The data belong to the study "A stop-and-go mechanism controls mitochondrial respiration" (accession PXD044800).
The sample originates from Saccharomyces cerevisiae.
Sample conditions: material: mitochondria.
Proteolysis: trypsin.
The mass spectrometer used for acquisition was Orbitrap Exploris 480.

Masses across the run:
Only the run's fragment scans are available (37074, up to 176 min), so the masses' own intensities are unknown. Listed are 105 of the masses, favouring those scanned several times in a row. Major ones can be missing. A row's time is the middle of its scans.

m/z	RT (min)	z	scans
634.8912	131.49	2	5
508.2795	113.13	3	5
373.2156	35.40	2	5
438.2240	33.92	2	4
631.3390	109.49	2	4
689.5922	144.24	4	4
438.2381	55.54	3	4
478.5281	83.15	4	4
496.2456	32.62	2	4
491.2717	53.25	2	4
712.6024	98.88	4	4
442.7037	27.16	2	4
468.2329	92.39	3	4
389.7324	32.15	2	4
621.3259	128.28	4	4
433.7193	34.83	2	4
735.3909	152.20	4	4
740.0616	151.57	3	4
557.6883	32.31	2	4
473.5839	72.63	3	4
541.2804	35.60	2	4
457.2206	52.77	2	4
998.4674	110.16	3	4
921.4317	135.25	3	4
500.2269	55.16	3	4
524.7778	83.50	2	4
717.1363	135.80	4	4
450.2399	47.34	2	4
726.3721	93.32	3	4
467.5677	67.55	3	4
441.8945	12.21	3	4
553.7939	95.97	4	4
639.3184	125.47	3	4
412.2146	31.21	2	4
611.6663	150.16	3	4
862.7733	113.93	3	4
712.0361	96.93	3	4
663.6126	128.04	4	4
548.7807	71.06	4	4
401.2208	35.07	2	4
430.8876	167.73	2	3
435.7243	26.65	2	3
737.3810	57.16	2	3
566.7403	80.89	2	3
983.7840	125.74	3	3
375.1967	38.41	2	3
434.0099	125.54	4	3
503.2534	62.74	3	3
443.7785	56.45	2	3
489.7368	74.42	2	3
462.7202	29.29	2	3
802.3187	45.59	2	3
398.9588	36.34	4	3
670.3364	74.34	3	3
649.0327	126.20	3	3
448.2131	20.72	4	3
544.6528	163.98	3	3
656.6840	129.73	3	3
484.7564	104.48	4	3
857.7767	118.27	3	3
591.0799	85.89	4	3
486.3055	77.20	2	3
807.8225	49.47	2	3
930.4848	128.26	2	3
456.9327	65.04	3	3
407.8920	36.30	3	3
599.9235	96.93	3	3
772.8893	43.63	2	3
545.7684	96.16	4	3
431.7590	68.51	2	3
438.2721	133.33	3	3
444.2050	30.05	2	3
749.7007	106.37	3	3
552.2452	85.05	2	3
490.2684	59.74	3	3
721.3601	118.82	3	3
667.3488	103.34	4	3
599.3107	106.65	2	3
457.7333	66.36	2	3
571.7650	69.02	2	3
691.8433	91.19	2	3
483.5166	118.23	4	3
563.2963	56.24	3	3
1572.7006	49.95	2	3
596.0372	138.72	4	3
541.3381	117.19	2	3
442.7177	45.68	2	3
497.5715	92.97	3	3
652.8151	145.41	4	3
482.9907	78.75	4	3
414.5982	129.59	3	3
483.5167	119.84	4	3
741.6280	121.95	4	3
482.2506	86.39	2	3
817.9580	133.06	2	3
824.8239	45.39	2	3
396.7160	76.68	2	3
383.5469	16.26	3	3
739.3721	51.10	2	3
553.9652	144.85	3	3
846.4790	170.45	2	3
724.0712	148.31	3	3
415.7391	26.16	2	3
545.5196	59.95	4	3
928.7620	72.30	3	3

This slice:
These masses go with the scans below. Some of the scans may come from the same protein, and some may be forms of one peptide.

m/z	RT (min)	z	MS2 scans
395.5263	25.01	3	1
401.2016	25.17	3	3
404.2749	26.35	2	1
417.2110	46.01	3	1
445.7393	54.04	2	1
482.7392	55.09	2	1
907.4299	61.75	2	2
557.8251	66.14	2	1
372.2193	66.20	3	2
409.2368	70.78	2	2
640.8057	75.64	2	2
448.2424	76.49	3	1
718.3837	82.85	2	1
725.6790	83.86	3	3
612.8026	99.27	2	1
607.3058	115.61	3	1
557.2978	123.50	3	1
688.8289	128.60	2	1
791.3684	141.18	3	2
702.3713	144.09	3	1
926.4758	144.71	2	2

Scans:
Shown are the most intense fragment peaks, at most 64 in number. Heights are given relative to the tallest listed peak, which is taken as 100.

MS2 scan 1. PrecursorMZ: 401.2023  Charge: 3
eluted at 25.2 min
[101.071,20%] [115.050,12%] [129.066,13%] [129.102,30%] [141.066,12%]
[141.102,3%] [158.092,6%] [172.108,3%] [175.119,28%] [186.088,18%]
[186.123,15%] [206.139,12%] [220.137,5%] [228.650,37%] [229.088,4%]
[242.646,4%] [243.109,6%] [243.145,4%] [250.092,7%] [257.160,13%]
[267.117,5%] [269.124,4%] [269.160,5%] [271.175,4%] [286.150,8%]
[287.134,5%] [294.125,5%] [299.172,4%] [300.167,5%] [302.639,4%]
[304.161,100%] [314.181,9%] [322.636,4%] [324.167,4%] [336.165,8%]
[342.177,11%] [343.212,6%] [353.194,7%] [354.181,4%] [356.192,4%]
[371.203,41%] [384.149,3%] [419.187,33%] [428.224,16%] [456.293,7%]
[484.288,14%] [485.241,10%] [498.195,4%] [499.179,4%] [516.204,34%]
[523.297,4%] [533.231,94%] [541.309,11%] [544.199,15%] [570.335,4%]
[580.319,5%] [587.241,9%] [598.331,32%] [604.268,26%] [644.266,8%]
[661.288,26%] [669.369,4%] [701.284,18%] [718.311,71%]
Candidates:
1. GKGGALGGANDER [almost certain, 99%]
Annotation: internal GA-CO 101.071, internal GG 115.050, internal GA 129.066, y1-NH3+ 158.092, y1+ 175.119, internal AN 186.088, b2+ 186.123, b6++ 242.646, internal GAN 243.109, b3+ 243.145, y4++ 267.117, y2-H2O+ 286.150, y2-NH3+ 287.134, y5-NH3++ 294.125, internal GGAL 299.172, b4+ 300.167, y5++ 302.639, y2+ 304.161, internal KGGA 314.181, y6-NH3++ 322.636, b5-H2O+ 353.194, b5-NH3+ 354.181, b5+ 371.203, y3+ 419.187, a6+ 456.293, b6+ 484.288, y4-NH3+ 516.204, b7-H2O+ 523.297, y4+ 533.231, b7+ 541.309, a8+ 570.335, b8-H2O+ 580.319, y5-NH3+ 587.241, b8+ 598.331, y5+ 604.268, y6-NH3+ 644.266, y6+ 661.288, b9+ 669.369, y7-NH3+ 701.284, y7+ 718.311

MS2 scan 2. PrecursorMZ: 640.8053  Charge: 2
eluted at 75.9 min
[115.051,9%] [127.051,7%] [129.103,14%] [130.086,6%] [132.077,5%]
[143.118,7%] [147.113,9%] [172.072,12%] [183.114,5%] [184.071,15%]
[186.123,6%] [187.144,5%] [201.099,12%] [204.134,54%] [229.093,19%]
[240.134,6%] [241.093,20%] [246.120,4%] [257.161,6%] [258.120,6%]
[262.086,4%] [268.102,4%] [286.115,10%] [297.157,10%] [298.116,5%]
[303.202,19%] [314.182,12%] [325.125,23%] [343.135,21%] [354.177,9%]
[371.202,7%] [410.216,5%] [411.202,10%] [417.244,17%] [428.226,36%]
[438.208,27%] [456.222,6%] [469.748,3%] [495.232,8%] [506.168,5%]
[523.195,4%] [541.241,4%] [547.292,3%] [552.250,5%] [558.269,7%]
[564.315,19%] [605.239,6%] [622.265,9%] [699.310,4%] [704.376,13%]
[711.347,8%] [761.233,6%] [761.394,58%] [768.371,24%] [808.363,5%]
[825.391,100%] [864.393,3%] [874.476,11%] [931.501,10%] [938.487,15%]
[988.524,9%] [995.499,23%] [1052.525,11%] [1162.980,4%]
Candidates:
1. GGGGGGLGGM[+15.9949]FNVGK [almost certain, 99%]
Annotation: b2+ 115.051, y1-H2O+ 129.103, y1-NH3+ 130.086, y1+ 147.113, b3+ 172.072, y2-H2O+ 186.123, a4+ 201.099, y2+ 204.134, b4+ 229.093, a5+ 258.120, internal GGM[+15.9949] 262.086, b5-H2O+ 268.102, b5+ 286.115, y3+ 303.202, b6-H2O+ 325.125, b6+ 343.135, y4+ 417.244, a7+ 428.226, b7-H2O+ 438.208, b7+ 456.222, y9++ 469.748, b8-H2O+ 495.232, y5-NH3+ 547.292, b9-H2O+ 552.250, y5+ 564.315, y7-CH4SO+ 704.376, y6+ 711.347, y8-CH4SO+ 761.394, y7+ 768.371, y8-NH3+ 808.363, y8+ 825.391, y9-CH4SO+ 874.476, y10-CH4SO+ 931.501, y9+ 938.487, y11-CH4SO+ 988.524, y10+ 995.499, y11+ 1052.525

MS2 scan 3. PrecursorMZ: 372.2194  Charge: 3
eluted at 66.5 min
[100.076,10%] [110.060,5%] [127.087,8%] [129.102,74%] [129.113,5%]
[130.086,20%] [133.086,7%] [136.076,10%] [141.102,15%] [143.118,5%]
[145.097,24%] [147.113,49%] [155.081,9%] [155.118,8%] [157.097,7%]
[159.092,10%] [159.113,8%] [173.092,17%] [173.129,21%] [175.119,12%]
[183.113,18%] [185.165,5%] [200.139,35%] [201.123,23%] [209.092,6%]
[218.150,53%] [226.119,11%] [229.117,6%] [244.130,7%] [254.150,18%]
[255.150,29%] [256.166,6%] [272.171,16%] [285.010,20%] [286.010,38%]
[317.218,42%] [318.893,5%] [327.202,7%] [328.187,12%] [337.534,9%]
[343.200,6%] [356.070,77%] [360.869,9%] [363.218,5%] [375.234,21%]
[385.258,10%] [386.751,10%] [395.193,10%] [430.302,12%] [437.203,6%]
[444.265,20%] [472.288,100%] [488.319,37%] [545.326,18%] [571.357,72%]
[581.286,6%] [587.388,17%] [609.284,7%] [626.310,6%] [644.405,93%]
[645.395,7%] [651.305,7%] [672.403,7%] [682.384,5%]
Candidates:
1. NLDKVDLVAK [almost certain, 99%]
Annotation: y1-H2O+ 129.102, y1-NH3+ 130.086, y1+ 147.113, y3++ 159.113, a2+ 200.139, y2-NH3+ 201.123, y2+ 218.150, y3+ 317.218, internal VDL 328.187, internal DKV 343.200, y7++ 386.751, y4+ 430.302, y8++ 444.265, y5+ 545.326

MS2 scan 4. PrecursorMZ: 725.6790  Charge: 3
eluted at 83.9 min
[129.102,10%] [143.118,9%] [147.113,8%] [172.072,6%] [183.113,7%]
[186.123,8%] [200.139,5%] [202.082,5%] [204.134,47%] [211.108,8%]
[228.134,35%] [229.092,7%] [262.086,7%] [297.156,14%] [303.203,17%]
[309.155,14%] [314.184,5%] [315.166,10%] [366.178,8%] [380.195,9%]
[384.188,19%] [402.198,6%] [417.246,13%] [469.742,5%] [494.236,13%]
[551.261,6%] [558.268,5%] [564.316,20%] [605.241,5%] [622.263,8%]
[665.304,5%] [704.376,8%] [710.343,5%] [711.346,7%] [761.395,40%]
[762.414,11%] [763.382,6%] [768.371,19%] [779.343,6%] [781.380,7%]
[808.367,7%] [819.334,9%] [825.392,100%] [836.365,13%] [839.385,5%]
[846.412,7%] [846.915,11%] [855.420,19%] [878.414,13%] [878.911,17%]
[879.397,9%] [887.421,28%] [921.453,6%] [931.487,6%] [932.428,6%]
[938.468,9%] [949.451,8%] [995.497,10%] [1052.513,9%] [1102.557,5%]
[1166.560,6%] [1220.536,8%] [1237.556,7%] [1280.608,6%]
Compared with scan 2, the neutral mass is about 894.42 Da heavier. Shared peaks include that scan's y5+, y6+, y7+, y8+, y9+, y9++, y10+ and y11+. Shifted by that mass: scan 2's b6+ to 1237.556 (b15+ here).
Candidates:
1. INSSPPNANGGGGGGLGGM[+15.9949]FNVGK [almost certain, 99%]
Annotation: y1-H2O+ 129.102, y1+ 147.113, internal NG 172.072, y2-H2O+ 186.123, a2+ 200.139, internal NS 202.082, y2+ 204.134, b2-NH3+ 211.108, b2+ 228.134, internal NGG 229.092, internal GGM[+15.9949] 262.086, b3-H2O+ 297.156, y3+ 303.203, internal PPN 309.155, b3+ 315.166, internal PPNA 380.195, b4-H2O+ 384.188, b4+ 402.198, y4+ 417.246, y9++ 469.742, internal PPNAN 494.236, y5+ 564.316, y7-CH4SO+ 704.376, b7+ 710.343, y6+ 711.346, y8-CH4SO+ 761.395, y7+ 768.371, b8+ 781.380, y8-NH3+ 808.367, y8+ 825.392, y20-CH4SO++ 855.420, y20-NH3++ 878.911, y20++ 887.421, y9-NH3+ 921.453, y9+ 938.468, y10+ 995.497, y11+ 1052.513, y13-CH4SO+ 1102.557, y13+ 1166.560, b15-NH3+ 1220.536, b15+ 1237.556, y15+ 1280.608

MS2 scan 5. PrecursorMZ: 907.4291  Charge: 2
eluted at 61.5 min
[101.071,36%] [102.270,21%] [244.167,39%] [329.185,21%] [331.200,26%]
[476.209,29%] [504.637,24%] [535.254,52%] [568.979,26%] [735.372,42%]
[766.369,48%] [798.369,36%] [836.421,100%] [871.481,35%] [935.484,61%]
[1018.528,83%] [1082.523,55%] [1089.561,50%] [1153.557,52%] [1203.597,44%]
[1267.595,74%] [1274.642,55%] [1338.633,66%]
Candidates:
1. VTQMANAM[+31.9898]VTSLGM[+15.9949]SPK [less likely, 20%]
2. VTQM[+15.9949]ANAM[+31.9898]VTSLGMSPK [less likely, 10%]
3. VTQM[+15.9949]ANAMVTSLGM[+31.9898]SPK [less likely, 10%]
The peaks do not settle the modification site.
Annotation (top candidate): imm(Q) 101.071, y2+ 244.167, b3+ 329.185, y3+ 331.200, y5+ 535.254, y7+ 735.372, y15-H2O++ 798.369, y8+ 836.421, y9+ 935.484

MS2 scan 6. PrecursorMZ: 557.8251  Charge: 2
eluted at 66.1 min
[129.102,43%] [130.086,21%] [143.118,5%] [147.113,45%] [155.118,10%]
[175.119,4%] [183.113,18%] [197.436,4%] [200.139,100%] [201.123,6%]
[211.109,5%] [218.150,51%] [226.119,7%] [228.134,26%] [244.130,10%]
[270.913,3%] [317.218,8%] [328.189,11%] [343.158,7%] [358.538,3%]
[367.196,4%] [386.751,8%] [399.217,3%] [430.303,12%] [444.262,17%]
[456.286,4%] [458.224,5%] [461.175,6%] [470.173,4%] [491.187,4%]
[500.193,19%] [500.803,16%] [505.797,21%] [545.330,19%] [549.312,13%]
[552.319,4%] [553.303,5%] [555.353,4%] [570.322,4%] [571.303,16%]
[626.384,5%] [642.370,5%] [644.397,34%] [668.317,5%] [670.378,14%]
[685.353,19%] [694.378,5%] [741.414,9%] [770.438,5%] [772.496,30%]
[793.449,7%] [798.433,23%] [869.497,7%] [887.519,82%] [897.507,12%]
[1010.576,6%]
The same neutral mass as scan 3, at another charge and at about the same time. The peaks in common include scan 3's y1+, y2+, y3+, y4+, y5+, y7++ and y8++.
Candidates:
1. NLDKVDLVAK [almost certain, 99%]
Annotation: y1-H2O+ 129.102, y1-NH3+ 130.086, y1+ 147.113, a2+ 200.139, y2-NH3+ 201.123, b2-NH3+ 211.109, y2+ 218.150, b2+ 228.134, internal DK 244.130, y3+ 317.218, internal VDL 328.189, b3+ 343.158, y7++ 386.751, y4+ 430.303, y8++ 444.262, internal DKVD 458.224, y9++ 500.803, y5+ 545.330, prec-NH3++ 549.312, b5-H2O+ 552.319, b5-NH3+ 553.303, b5+ 570.322, y6-H2O+ 626.384, y6+ 644.397, b6-NH3+ 668.317, b6+ 685.353, a7+ 770.438, y7+ 772.496, b7+ 798.433, y8-H2O+ 869.497, y8+ 887.519, b8+ 897.507

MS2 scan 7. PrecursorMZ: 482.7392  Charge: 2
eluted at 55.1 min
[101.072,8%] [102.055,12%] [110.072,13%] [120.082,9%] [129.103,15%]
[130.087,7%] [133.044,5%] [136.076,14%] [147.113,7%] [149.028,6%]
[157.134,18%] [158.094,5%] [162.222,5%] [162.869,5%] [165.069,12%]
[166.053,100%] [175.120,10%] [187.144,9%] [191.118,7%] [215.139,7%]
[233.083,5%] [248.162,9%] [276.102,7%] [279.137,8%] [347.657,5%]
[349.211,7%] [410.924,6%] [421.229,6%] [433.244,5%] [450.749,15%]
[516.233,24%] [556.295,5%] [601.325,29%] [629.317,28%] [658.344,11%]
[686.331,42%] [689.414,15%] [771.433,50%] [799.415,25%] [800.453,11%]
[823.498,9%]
Candidates:
1. RC[+57.0215]QAIGLM[+15.9949] [almost certain, 98%]
Annotation: imm(Q) 101.072, y1-CH4SO+ 102.055, imm(C(cam)) 133.044, y1+ 166.053, y2-CH4SO+ 215.139, y2+ 279.137, b4+ 516.233, a5+ 601.325, b5+ 629.317, a6+ 658.344, b6+ 686.331, b7+ 799.415

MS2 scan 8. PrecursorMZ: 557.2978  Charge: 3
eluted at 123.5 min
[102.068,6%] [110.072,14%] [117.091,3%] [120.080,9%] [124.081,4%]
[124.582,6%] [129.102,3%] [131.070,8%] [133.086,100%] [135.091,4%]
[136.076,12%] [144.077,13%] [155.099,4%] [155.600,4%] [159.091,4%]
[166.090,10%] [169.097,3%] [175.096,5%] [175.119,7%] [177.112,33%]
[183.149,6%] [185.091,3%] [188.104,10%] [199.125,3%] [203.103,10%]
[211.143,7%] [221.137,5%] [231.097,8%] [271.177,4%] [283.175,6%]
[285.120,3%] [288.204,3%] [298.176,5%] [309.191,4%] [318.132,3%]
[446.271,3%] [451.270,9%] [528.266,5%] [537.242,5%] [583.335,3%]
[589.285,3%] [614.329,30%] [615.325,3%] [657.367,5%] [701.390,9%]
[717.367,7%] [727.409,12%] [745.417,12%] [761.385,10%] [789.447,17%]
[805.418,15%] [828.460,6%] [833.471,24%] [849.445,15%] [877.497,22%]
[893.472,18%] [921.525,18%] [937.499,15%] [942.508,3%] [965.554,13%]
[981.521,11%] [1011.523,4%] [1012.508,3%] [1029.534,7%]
Candidates:
1. TESPIISNTLYYIR [almost certain, 99%]
Annotation: imm(Y) 136.076, y1+ 175.119, a2+ 203.103, b2+ 231.097, y2-NH3+ 271.177, y2+ 288.204, b3+ 318.132, y3+ 451.270, b5+ 528.266, y4+ 614.329, y5+ 727.409, y6+ 828.460, y7+ 942.508, y8-H2O+ 1011.523, y8-NH3+ 1012.508, y8+ 1029.534

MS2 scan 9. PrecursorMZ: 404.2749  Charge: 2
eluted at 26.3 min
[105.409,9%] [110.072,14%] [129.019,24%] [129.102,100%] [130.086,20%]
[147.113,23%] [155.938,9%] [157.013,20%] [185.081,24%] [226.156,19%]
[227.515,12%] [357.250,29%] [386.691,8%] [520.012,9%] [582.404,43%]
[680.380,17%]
Candidates:
1. KPPKIPK [highly likely, 90%]
Annotation: y1-H2O+ 129.102, y1-NH3+ 130.086, y1+ 147.113, b2+ 226.156, y3+ 357.250, y5+ 582.404

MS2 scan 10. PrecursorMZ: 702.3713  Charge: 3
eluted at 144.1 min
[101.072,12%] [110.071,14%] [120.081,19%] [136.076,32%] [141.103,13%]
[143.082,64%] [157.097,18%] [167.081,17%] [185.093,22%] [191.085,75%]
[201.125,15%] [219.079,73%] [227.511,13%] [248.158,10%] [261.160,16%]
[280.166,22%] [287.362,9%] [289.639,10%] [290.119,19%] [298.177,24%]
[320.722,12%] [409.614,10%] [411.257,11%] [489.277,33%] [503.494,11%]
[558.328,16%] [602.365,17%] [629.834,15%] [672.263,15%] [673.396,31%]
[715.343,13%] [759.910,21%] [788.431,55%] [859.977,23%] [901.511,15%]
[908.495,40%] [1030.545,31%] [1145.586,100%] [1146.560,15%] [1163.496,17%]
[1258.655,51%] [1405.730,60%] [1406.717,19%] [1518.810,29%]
Candidates:
1. SMAPSIIFIDEIDAIGKER [almost certain, 99%]
Annotation: imm(F) 120.081, internal PS-CO 157.097, internal PS-H2O 167.081, internal PS 185.093, a2+ 191.085, internal SI 201.125, b2+ 219.079, internal IF 261.160, internal PSI-H2O 280.166, b3+ 290.119, internal PSI 298.177, internal PSII 411.257, y4+ 489.277, internal PSIIF 558.328, y5+ 602.365, y11++ 629.834, y6+ 673.396, y13++ 759.910, y7+ 788.431, y15++ 859.977, y8+ 901.511, y16++ 908.495, y9+ 1030.545, y10+ 1145.586, y11+ 1258.655, y12+ 1405.730, y13+ 1518.810

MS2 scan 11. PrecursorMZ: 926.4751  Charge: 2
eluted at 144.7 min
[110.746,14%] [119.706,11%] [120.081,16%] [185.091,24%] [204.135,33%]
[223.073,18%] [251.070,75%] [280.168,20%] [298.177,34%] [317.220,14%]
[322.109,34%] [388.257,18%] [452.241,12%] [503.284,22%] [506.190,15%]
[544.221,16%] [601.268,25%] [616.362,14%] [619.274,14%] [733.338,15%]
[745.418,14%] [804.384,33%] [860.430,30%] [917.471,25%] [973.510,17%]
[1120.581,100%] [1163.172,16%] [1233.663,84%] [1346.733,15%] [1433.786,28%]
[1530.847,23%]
Candidates:
1. SM[+31.9898]APSIIFIDEIDAIGK [highly likely, 90%]
Annotation: imm(F) 120.081, internal PS 185.091, y2+ 204.135, a2+ 223.073, b2+ 251.070, internal PSI-H2O 280.168, internal PSI 298.177, y3+ 317.220, b3+ 322.109, y4+ 388.257, y5+ 503.284, b5+ 506.190, b6-H2O+ 601.268, y6+ 616.362, b6+ 619.274, y7+ 745.418, y8+ 860.430, prec-H2O++ 917.471, y9+ 973.510, y10+ 1120.581, y11+ 1233.663, y12+ 1346.733, y13+ 1433.786, y14+ 1530.847

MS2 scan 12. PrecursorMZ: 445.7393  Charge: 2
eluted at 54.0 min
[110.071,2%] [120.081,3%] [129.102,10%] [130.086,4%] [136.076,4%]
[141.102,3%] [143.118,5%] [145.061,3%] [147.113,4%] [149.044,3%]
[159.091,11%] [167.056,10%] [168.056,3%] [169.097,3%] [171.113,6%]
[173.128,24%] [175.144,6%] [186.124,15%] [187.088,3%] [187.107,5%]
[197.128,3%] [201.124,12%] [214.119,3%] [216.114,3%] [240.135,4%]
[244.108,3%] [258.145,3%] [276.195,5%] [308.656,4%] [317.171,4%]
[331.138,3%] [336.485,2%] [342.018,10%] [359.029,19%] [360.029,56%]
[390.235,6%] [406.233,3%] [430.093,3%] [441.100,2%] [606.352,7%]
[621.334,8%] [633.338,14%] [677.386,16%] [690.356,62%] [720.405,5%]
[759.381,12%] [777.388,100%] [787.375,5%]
Candidates:
1. ISGGERSGK [more likely than not, 65%]
Annotation: y1-H2O+ 129.102, y1-NH3+ 130.086, internal SG 145.061, y1+ 147.113, a2+ 173.128, y2-H2O+ 186.124, y2-NH3+ 187.107, b2+ 201.124, b3-H2O+ 240.135, b3+ 258.145, y6-NH3++ 308.656, y6++ 317.171, y6+ 633.338, y7+ 690.356, y8-H2O+ 759.381, y8+ 777.388

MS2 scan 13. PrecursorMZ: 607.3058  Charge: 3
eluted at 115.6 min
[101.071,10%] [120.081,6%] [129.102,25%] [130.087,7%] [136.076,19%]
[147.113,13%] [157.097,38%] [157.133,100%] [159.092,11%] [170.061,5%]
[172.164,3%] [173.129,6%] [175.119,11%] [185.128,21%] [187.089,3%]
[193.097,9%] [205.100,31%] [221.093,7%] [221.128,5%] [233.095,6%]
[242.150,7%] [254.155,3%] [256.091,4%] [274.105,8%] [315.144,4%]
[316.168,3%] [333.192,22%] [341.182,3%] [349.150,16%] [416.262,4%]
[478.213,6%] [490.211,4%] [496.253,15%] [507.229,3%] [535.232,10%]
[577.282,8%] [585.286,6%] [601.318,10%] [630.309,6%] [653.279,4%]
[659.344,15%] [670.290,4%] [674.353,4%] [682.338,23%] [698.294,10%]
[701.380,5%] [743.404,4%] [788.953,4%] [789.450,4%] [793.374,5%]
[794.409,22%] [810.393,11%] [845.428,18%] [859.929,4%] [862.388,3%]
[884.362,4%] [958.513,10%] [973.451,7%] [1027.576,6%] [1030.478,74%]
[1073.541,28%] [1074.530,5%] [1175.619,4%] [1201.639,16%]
Candidates:
1. TMGESIKDIWNEQIR [almost certain, 99%]
Annotation: imm(Q) 101.071, imm(W) 159.092, y1+ 175.119, a2+ 205.100, b2+ 233.095, internal GES-H2O 256.091, internal GES 274.105, y3+ 416.262, y9++ 601.318, y5+ 659.344, y11++ 701.380, y13++ 794.409, y6+ 845.428, y14++ 859.929, b8+ 862.388, y7+ 958.513, y8+ 1073.541, y9+ 1201.639
Probable second peptide in the scan: AIGYQWYWK (2+), giving y1+ 147.113, b2+ 185.128, b3+ 242.150, y2+ 333.192, y3+ 496.253, y4+ 682.338, y5+ 810.393, y6+ 973.451, y7+ 1030.478

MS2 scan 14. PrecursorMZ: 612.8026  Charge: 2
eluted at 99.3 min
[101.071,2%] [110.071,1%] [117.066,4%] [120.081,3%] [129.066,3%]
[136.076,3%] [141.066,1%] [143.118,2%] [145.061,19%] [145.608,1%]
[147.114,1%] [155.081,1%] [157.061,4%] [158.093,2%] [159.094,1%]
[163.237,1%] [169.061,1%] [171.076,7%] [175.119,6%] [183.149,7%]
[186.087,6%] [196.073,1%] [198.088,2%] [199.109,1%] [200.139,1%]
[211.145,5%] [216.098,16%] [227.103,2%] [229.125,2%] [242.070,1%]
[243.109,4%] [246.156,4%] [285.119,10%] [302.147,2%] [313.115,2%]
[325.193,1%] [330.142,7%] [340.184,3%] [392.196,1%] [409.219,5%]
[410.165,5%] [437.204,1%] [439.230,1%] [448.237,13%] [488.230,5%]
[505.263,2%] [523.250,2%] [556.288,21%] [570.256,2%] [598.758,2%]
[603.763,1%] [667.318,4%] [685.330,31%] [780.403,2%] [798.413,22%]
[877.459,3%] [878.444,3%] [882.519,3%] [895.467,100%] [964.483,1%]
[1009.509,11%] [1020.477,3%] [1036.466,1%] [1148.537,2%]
Candidates:
1. SGANPLEFYAR [almost certain, 99%]
Annotation: internal GA-CO 101.071, a2+ 117.066, imm(F) 120.081, internal GA 129.066, imm(Y) 136.076, b2+ 145.061, y1-NH3+ 158.093, y1+ 175.119, internal PL-CO 183.149, internal AN 186.087, b3-H2O+ 198.088, internal PL 211.145, b3+ 216.098, internal GAN 243.109, y2+ 246.156, a4+ 302.147, b4-NH3+ 313.115, b4+ 330.142, internal PLE 340.184, y3-NH3+ 392.196, y3+ 409.219, b5-NH3+ 410.165, y7-H2O++ 439.230, y7++ 448.237, y8++ 505.263, b6-NH3+ 523.250, y4+ 556.288, y5-H2O+ 667.318, y5+ 685.330, y6-H2O+ 780.403, y6+ 798.413, y7-H2O+ 877.459, y7-NH3+ 878.444, y7+ 895.467, y8+ 1009.509

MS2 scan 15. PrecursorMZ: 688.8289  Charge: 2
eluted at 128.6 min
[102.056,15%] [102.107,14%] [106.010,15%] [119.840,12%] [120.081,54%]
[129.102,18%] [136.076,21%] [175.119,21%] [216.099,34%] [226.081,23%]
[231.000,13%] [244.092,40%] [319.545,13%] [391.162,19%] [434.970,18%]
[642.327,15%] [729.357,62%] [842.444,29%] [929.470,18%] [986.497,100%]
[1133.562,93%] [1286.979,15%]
Candidates:
1. NEFGSLSE[+14.0157]YFR[+14.0157] [highly likely, 85%]
Annotation: imm(E) 102.056, imm(F) 120.081, imm(Y) 136.076, a2+ 216.099, b2-H2O+ 226.081, b2+ 244.092, b3+ 391.162, y4+ 642.327, y5+ 729.357, y6+ 842.444, y7+ 929.470, y8+ 986.497, y9+ 1133.562

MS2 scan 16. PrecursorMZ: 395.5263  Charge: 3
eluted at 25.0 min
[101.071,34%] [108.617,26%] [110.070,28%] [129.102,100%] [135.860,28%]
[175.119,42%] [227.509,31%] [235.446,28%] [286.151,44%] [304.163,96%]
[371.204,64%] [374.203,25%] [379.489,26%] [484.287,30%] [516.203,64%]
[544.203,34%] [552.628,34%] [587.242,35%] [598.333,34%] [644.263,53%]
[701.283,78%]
Relative to scan 1, this peptide measures about 17.03 Da lighter. The peaks in common include scan 1's b5+, b6+, b8+, y1+ and y2+. Shifted by that mass: scan 1's y4+ to 516.203, y5+ to 587.242, y6+ to 644.263, y7+ to 701.283.
Candidates:
1. GKGGALGGAN[-17.0265]DER [more likely than not, 75%]
Annotation: y1+ 175.119, y2-H2O+ 286.151, y2+ 304.163, b5+ 371.204, b6+ 484.287, y4+ 516.203, y5+ 587.242, b8+ 598.333, y6+ 644.263, y7+ 701.283

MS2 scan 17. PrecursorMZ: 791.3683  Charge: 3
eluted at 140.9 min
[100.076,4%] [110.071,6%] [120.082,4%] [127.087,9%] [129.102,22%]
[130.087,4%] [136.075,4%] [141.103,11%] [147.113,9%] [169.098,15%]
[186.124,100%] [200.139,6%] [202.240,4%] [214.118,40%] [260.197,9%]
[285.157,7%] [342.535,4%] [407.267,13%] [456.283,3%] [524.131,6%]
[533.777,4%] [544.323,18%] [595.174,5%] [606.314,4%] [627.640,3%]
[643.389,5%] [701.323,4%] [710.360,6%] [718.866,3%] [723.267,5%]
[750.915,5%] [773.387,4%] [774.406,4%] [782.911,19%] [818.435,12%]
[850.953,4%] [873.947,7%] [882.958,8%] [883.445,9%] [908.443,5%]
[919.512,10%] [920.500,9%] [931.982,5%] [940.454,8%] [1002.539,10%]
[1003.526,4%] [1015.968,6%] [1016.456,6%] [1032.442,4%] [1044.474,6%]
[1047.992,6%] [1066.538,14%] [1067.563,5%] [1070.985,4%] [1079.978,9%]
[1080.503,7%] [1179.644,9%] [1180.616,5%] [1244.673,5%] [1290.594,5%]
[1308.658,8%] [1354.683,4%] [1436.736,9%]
Candidates:
1. NVAGC[+47.9847]DEAKQEIM[+15.9949]EFVHFLK [highly likely, 90%]
Annotation: imm(H) 110.071, imm(F) 120.082, y1-H2O+ 129.102, y1-NH3+ 130.087, y1+ 147.113, a2+ 186.124, internal AK 200.139, b2+ 214.118, y2+ 260.197, b3+ 285.157, y3+ 407.267, y8++ 533.777, y4+ 544.323, y5+ 643.389, y11-NH3++ 710.360, y11++ 718.866, y12-CH4SO++ 750.915, y12-NH3++ 774.406, y12++ 782.911, y13++ 818.435, y14-CH4SO++ 850.953, y14-H2O++ 873.947, y14++ 882.958, y7+ 919.512, y15++ 940.454, y8-CH4SO+ 1002.539, y16++ 1015.968, y17++ 1044.474, y18-CH4SO++ 1047.992, y8+ 1066.538, y18-H2O++ 1070.985, y18++ 1079.978, y9+ 1179.644, y10-CH4SO+ 1244.673, y10+ 1308.658, y11+ 1436.736

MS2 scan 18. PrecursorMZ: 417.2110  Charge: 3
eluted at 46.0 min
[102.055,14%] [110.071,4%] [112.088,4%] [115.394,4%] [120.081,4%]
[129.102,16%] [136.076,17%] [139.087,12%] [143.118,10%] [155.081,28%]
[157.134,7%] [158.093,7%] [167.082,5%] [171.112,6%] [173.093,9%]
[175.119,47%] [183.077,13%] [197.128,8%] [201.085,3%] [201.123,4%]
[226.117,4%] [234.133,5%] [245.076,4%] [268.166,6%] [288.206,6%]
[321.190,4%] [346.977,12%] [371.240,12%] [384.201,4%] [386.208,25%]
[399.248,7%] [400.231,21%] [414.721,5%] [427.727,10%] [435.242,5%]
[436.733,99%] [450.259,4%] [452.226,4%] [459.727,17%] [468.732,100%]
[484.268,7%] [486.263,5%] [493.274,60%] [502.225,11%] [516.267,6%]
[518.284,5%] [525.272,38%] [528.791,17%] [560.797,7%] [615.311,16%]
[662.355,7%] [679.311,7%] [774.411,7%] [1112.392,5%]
Candidates:
1. EAITREDM[+15.9949]IR [almost certain, 99%]
Annotation: a1+ 102.055, imm(R-NH3) 112.088, y1-NH3+ 158.093, a2+ 173.093, y1+ 175.119, b2-H2O+ 183.077, b2+ 201.085, y2+ 288.206, y3-CH4SO+ 371.240, y3+ 435.242, y7-CH4SO++ 436.733, y7-H2O++ 459.727, y7++ 468.732, y8-CH4SO++ 493.274, internal TRED 502.225, y8-H2O++ 516.267, y8++ 525.272, y9-CH4SO++ 528.791, y9++ 560.797, y5-CH4SO+ 615.311, y5+ 679.311

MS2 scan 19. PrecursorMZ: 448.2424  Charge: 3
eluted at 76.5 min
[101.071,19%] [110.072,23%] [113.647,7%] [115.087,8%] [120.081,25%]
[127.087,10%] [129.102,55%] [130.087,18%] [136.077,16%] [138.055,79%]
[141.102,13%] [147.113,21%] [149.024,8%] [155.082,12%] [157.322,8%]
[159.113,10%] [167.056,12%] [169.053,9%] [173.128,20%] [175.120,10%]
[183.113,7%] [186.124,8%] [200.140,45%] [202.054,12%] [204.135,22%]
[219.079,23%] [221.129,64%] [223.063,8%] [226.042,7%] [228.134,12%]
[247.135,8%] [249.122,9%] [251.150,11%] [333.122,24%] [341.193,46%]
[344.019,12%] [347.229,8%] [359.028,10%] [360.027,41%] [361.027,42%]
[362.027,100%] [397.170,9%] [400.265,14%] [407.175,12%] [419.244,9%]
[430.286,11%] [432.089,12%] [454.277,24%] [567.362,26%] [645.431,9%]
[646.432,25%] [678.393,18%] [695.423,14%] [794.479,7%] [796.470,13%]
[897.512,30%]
Candidates:
1. AM[+15.9949]NITTQLLHGK [almost certain, 99%]
Annotation: imm(Q) 101.071, imm(H) 110.072, y1-H2O+ 129.102, y1-NH3+ 130.087, y1+ 147.113, b2-CH4SO+ 155.082, y2-H2O+ 186.124, y2+ 204.135, b2+ 219.079, b3+ 333.122, y3+ 341.193, y4+ 454.277, y5+ 567.362, y6-NH3+ 678.393, y6+ 695.423, y7+ 796.470, y8+ 897.512

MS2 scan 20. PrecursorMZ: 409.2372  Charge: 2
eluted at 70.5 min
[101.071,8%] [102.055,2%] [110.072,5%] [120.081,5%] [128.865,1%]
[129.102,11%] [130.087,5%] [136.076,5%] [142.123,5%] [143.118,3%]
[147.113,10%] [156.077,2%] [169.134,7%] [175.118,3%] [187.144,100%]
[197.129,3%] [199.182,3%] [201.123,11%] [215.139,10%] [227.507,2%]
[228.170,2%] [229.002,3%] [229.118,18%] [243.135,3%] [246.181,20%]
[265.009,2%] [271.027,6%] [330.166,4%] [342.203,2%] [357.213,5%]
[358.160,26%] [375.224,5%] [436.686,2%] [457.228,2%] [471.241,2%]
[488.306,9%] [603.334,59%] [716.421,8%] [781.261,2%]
Candidates:
1. TIDLEVK [almost certain, 99%]
Annotation: imm(E) 102.055, y1-H2O+ 129.102, y1-NH3+ 130.087, y1+ 147.113, a2+ 187.144, b2-H2O+ 197.129, internal ID-CO 201.123, b2+ 215.139, y2-H2O+ 228.170, internal ID 229.118, internal LE 243.135, y2+ 246.181, b3+ 330.166, internal IDL 342.203, y3-H2O+ 357.213, internal DLE 358.160, y3+ 375.224, internal DLEV 457.228, internal IDLE 471.241, y4+ 488.306, y5+ 603.334, y6+ 716.421

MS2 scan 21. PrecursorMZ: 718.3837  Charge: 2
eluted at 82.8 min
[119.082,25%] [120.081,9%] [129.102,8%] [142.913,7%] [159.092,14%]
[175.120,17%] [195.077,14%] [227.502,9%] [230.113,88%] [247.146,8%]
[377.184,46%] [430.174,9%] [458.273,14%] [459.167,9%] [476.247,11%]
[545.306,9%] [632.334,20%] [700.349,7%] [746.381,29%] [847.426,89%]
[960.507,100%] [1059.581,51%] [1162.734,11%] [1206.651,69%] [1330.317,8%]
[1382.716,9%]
Candidates:
1. TQFVLTNSSPSVR [almost certain, 99%]
Annotation: imm(F) 120.081, y1+ 175.120, b2+ 230.113, internal FV 247.146, b3+ 377.184, y4+ 458.273, b4+ 476.247, y5+ 545.306, y6+ 632.334, y7+ 746.381, y8+ 847.426, y9+ 960.507, y10+ 1059.581, y11+ 1206.651

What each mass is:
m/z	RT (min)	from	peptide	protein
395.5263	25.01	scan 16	GKGGALGGAN[-17.0265]DER (uncertain)	AFG3, if the peptide is right
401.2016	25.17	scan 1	GKGGALGGANDER	AFG3
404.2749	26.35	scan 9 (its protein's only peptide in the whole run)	KPPKIPK	FHL1 (rests on one peptide)
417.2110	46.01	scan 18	EAITREDM[+15.9949]IR	AFG3
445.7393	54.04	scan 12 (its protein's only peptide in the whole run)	ISGGERSGK (uncertain)	FAF1, if the peptide is right (rests on one peptide)
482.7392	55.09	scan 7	RC[+57.0215]QAIGLM[+15.9949]	RSM18
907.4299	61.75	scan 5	VTQMANAM[+31.9898]VTSLGM[+15.9949]SPK (only a guess)	AFG3, if the peptide is right
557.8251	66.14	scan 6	NLDKVDLVAK	AFG3
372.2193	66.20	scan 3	NLDKVDLVAK	AFG3
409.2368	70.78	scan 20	TIDLEVK	AFG3
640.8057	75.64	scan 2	GGGGGGLGGM[+15.9949]FNVGK	AFG3
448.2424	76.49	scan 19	AM[+15.9949]NITTQLLHGK	MRP20
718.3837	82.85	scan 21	TQFVLTNSSPSVR	GEP7
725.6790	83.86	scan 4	INSSPPNANGGGGGGLGGM[+15.9949]FNVGK	AFG3
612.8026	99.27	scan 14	SGANPLEFYAR	RSM18
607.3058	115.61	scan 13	TMGESIKDIWNEQIR	MIC12
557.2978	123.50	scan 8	TESPIISNTLYYIR	COA1
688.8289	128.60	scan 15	NEFGSLSE[+14.0157]YFR[+14.0157]	AFG3
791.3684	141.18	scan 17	NVAGC[+47.9847]DEAKQEIM[+15.9949]EFVHFLK	AFG3
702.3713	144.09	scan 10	SMAPSIIFIDEIDAIGKER	AFG3
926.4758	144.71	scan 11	SM[+31.9898]APSIIFIDEIDAIGK	AFG3

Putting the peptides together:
- Scans 1, 2, 3, 4, 6, 10, 11, 15, 17, 18 and 20: 10 peptides of Mitochondrial inner membrane m-AAA protease component YTA10 (AFG3, P39925). These scans cover residues 102-112, 248-271, 289-308, 378-409, 680-686, 703-712 and 718-727 of its 761 residues. Scans 5 and 16 may belong here too.
- Scans 7 and 14: 2 peptides of Small ribosomal subunit protein bS18m (RSM18, P40033). These scans cover residues 85-95 and 131-138 of its 138 residues.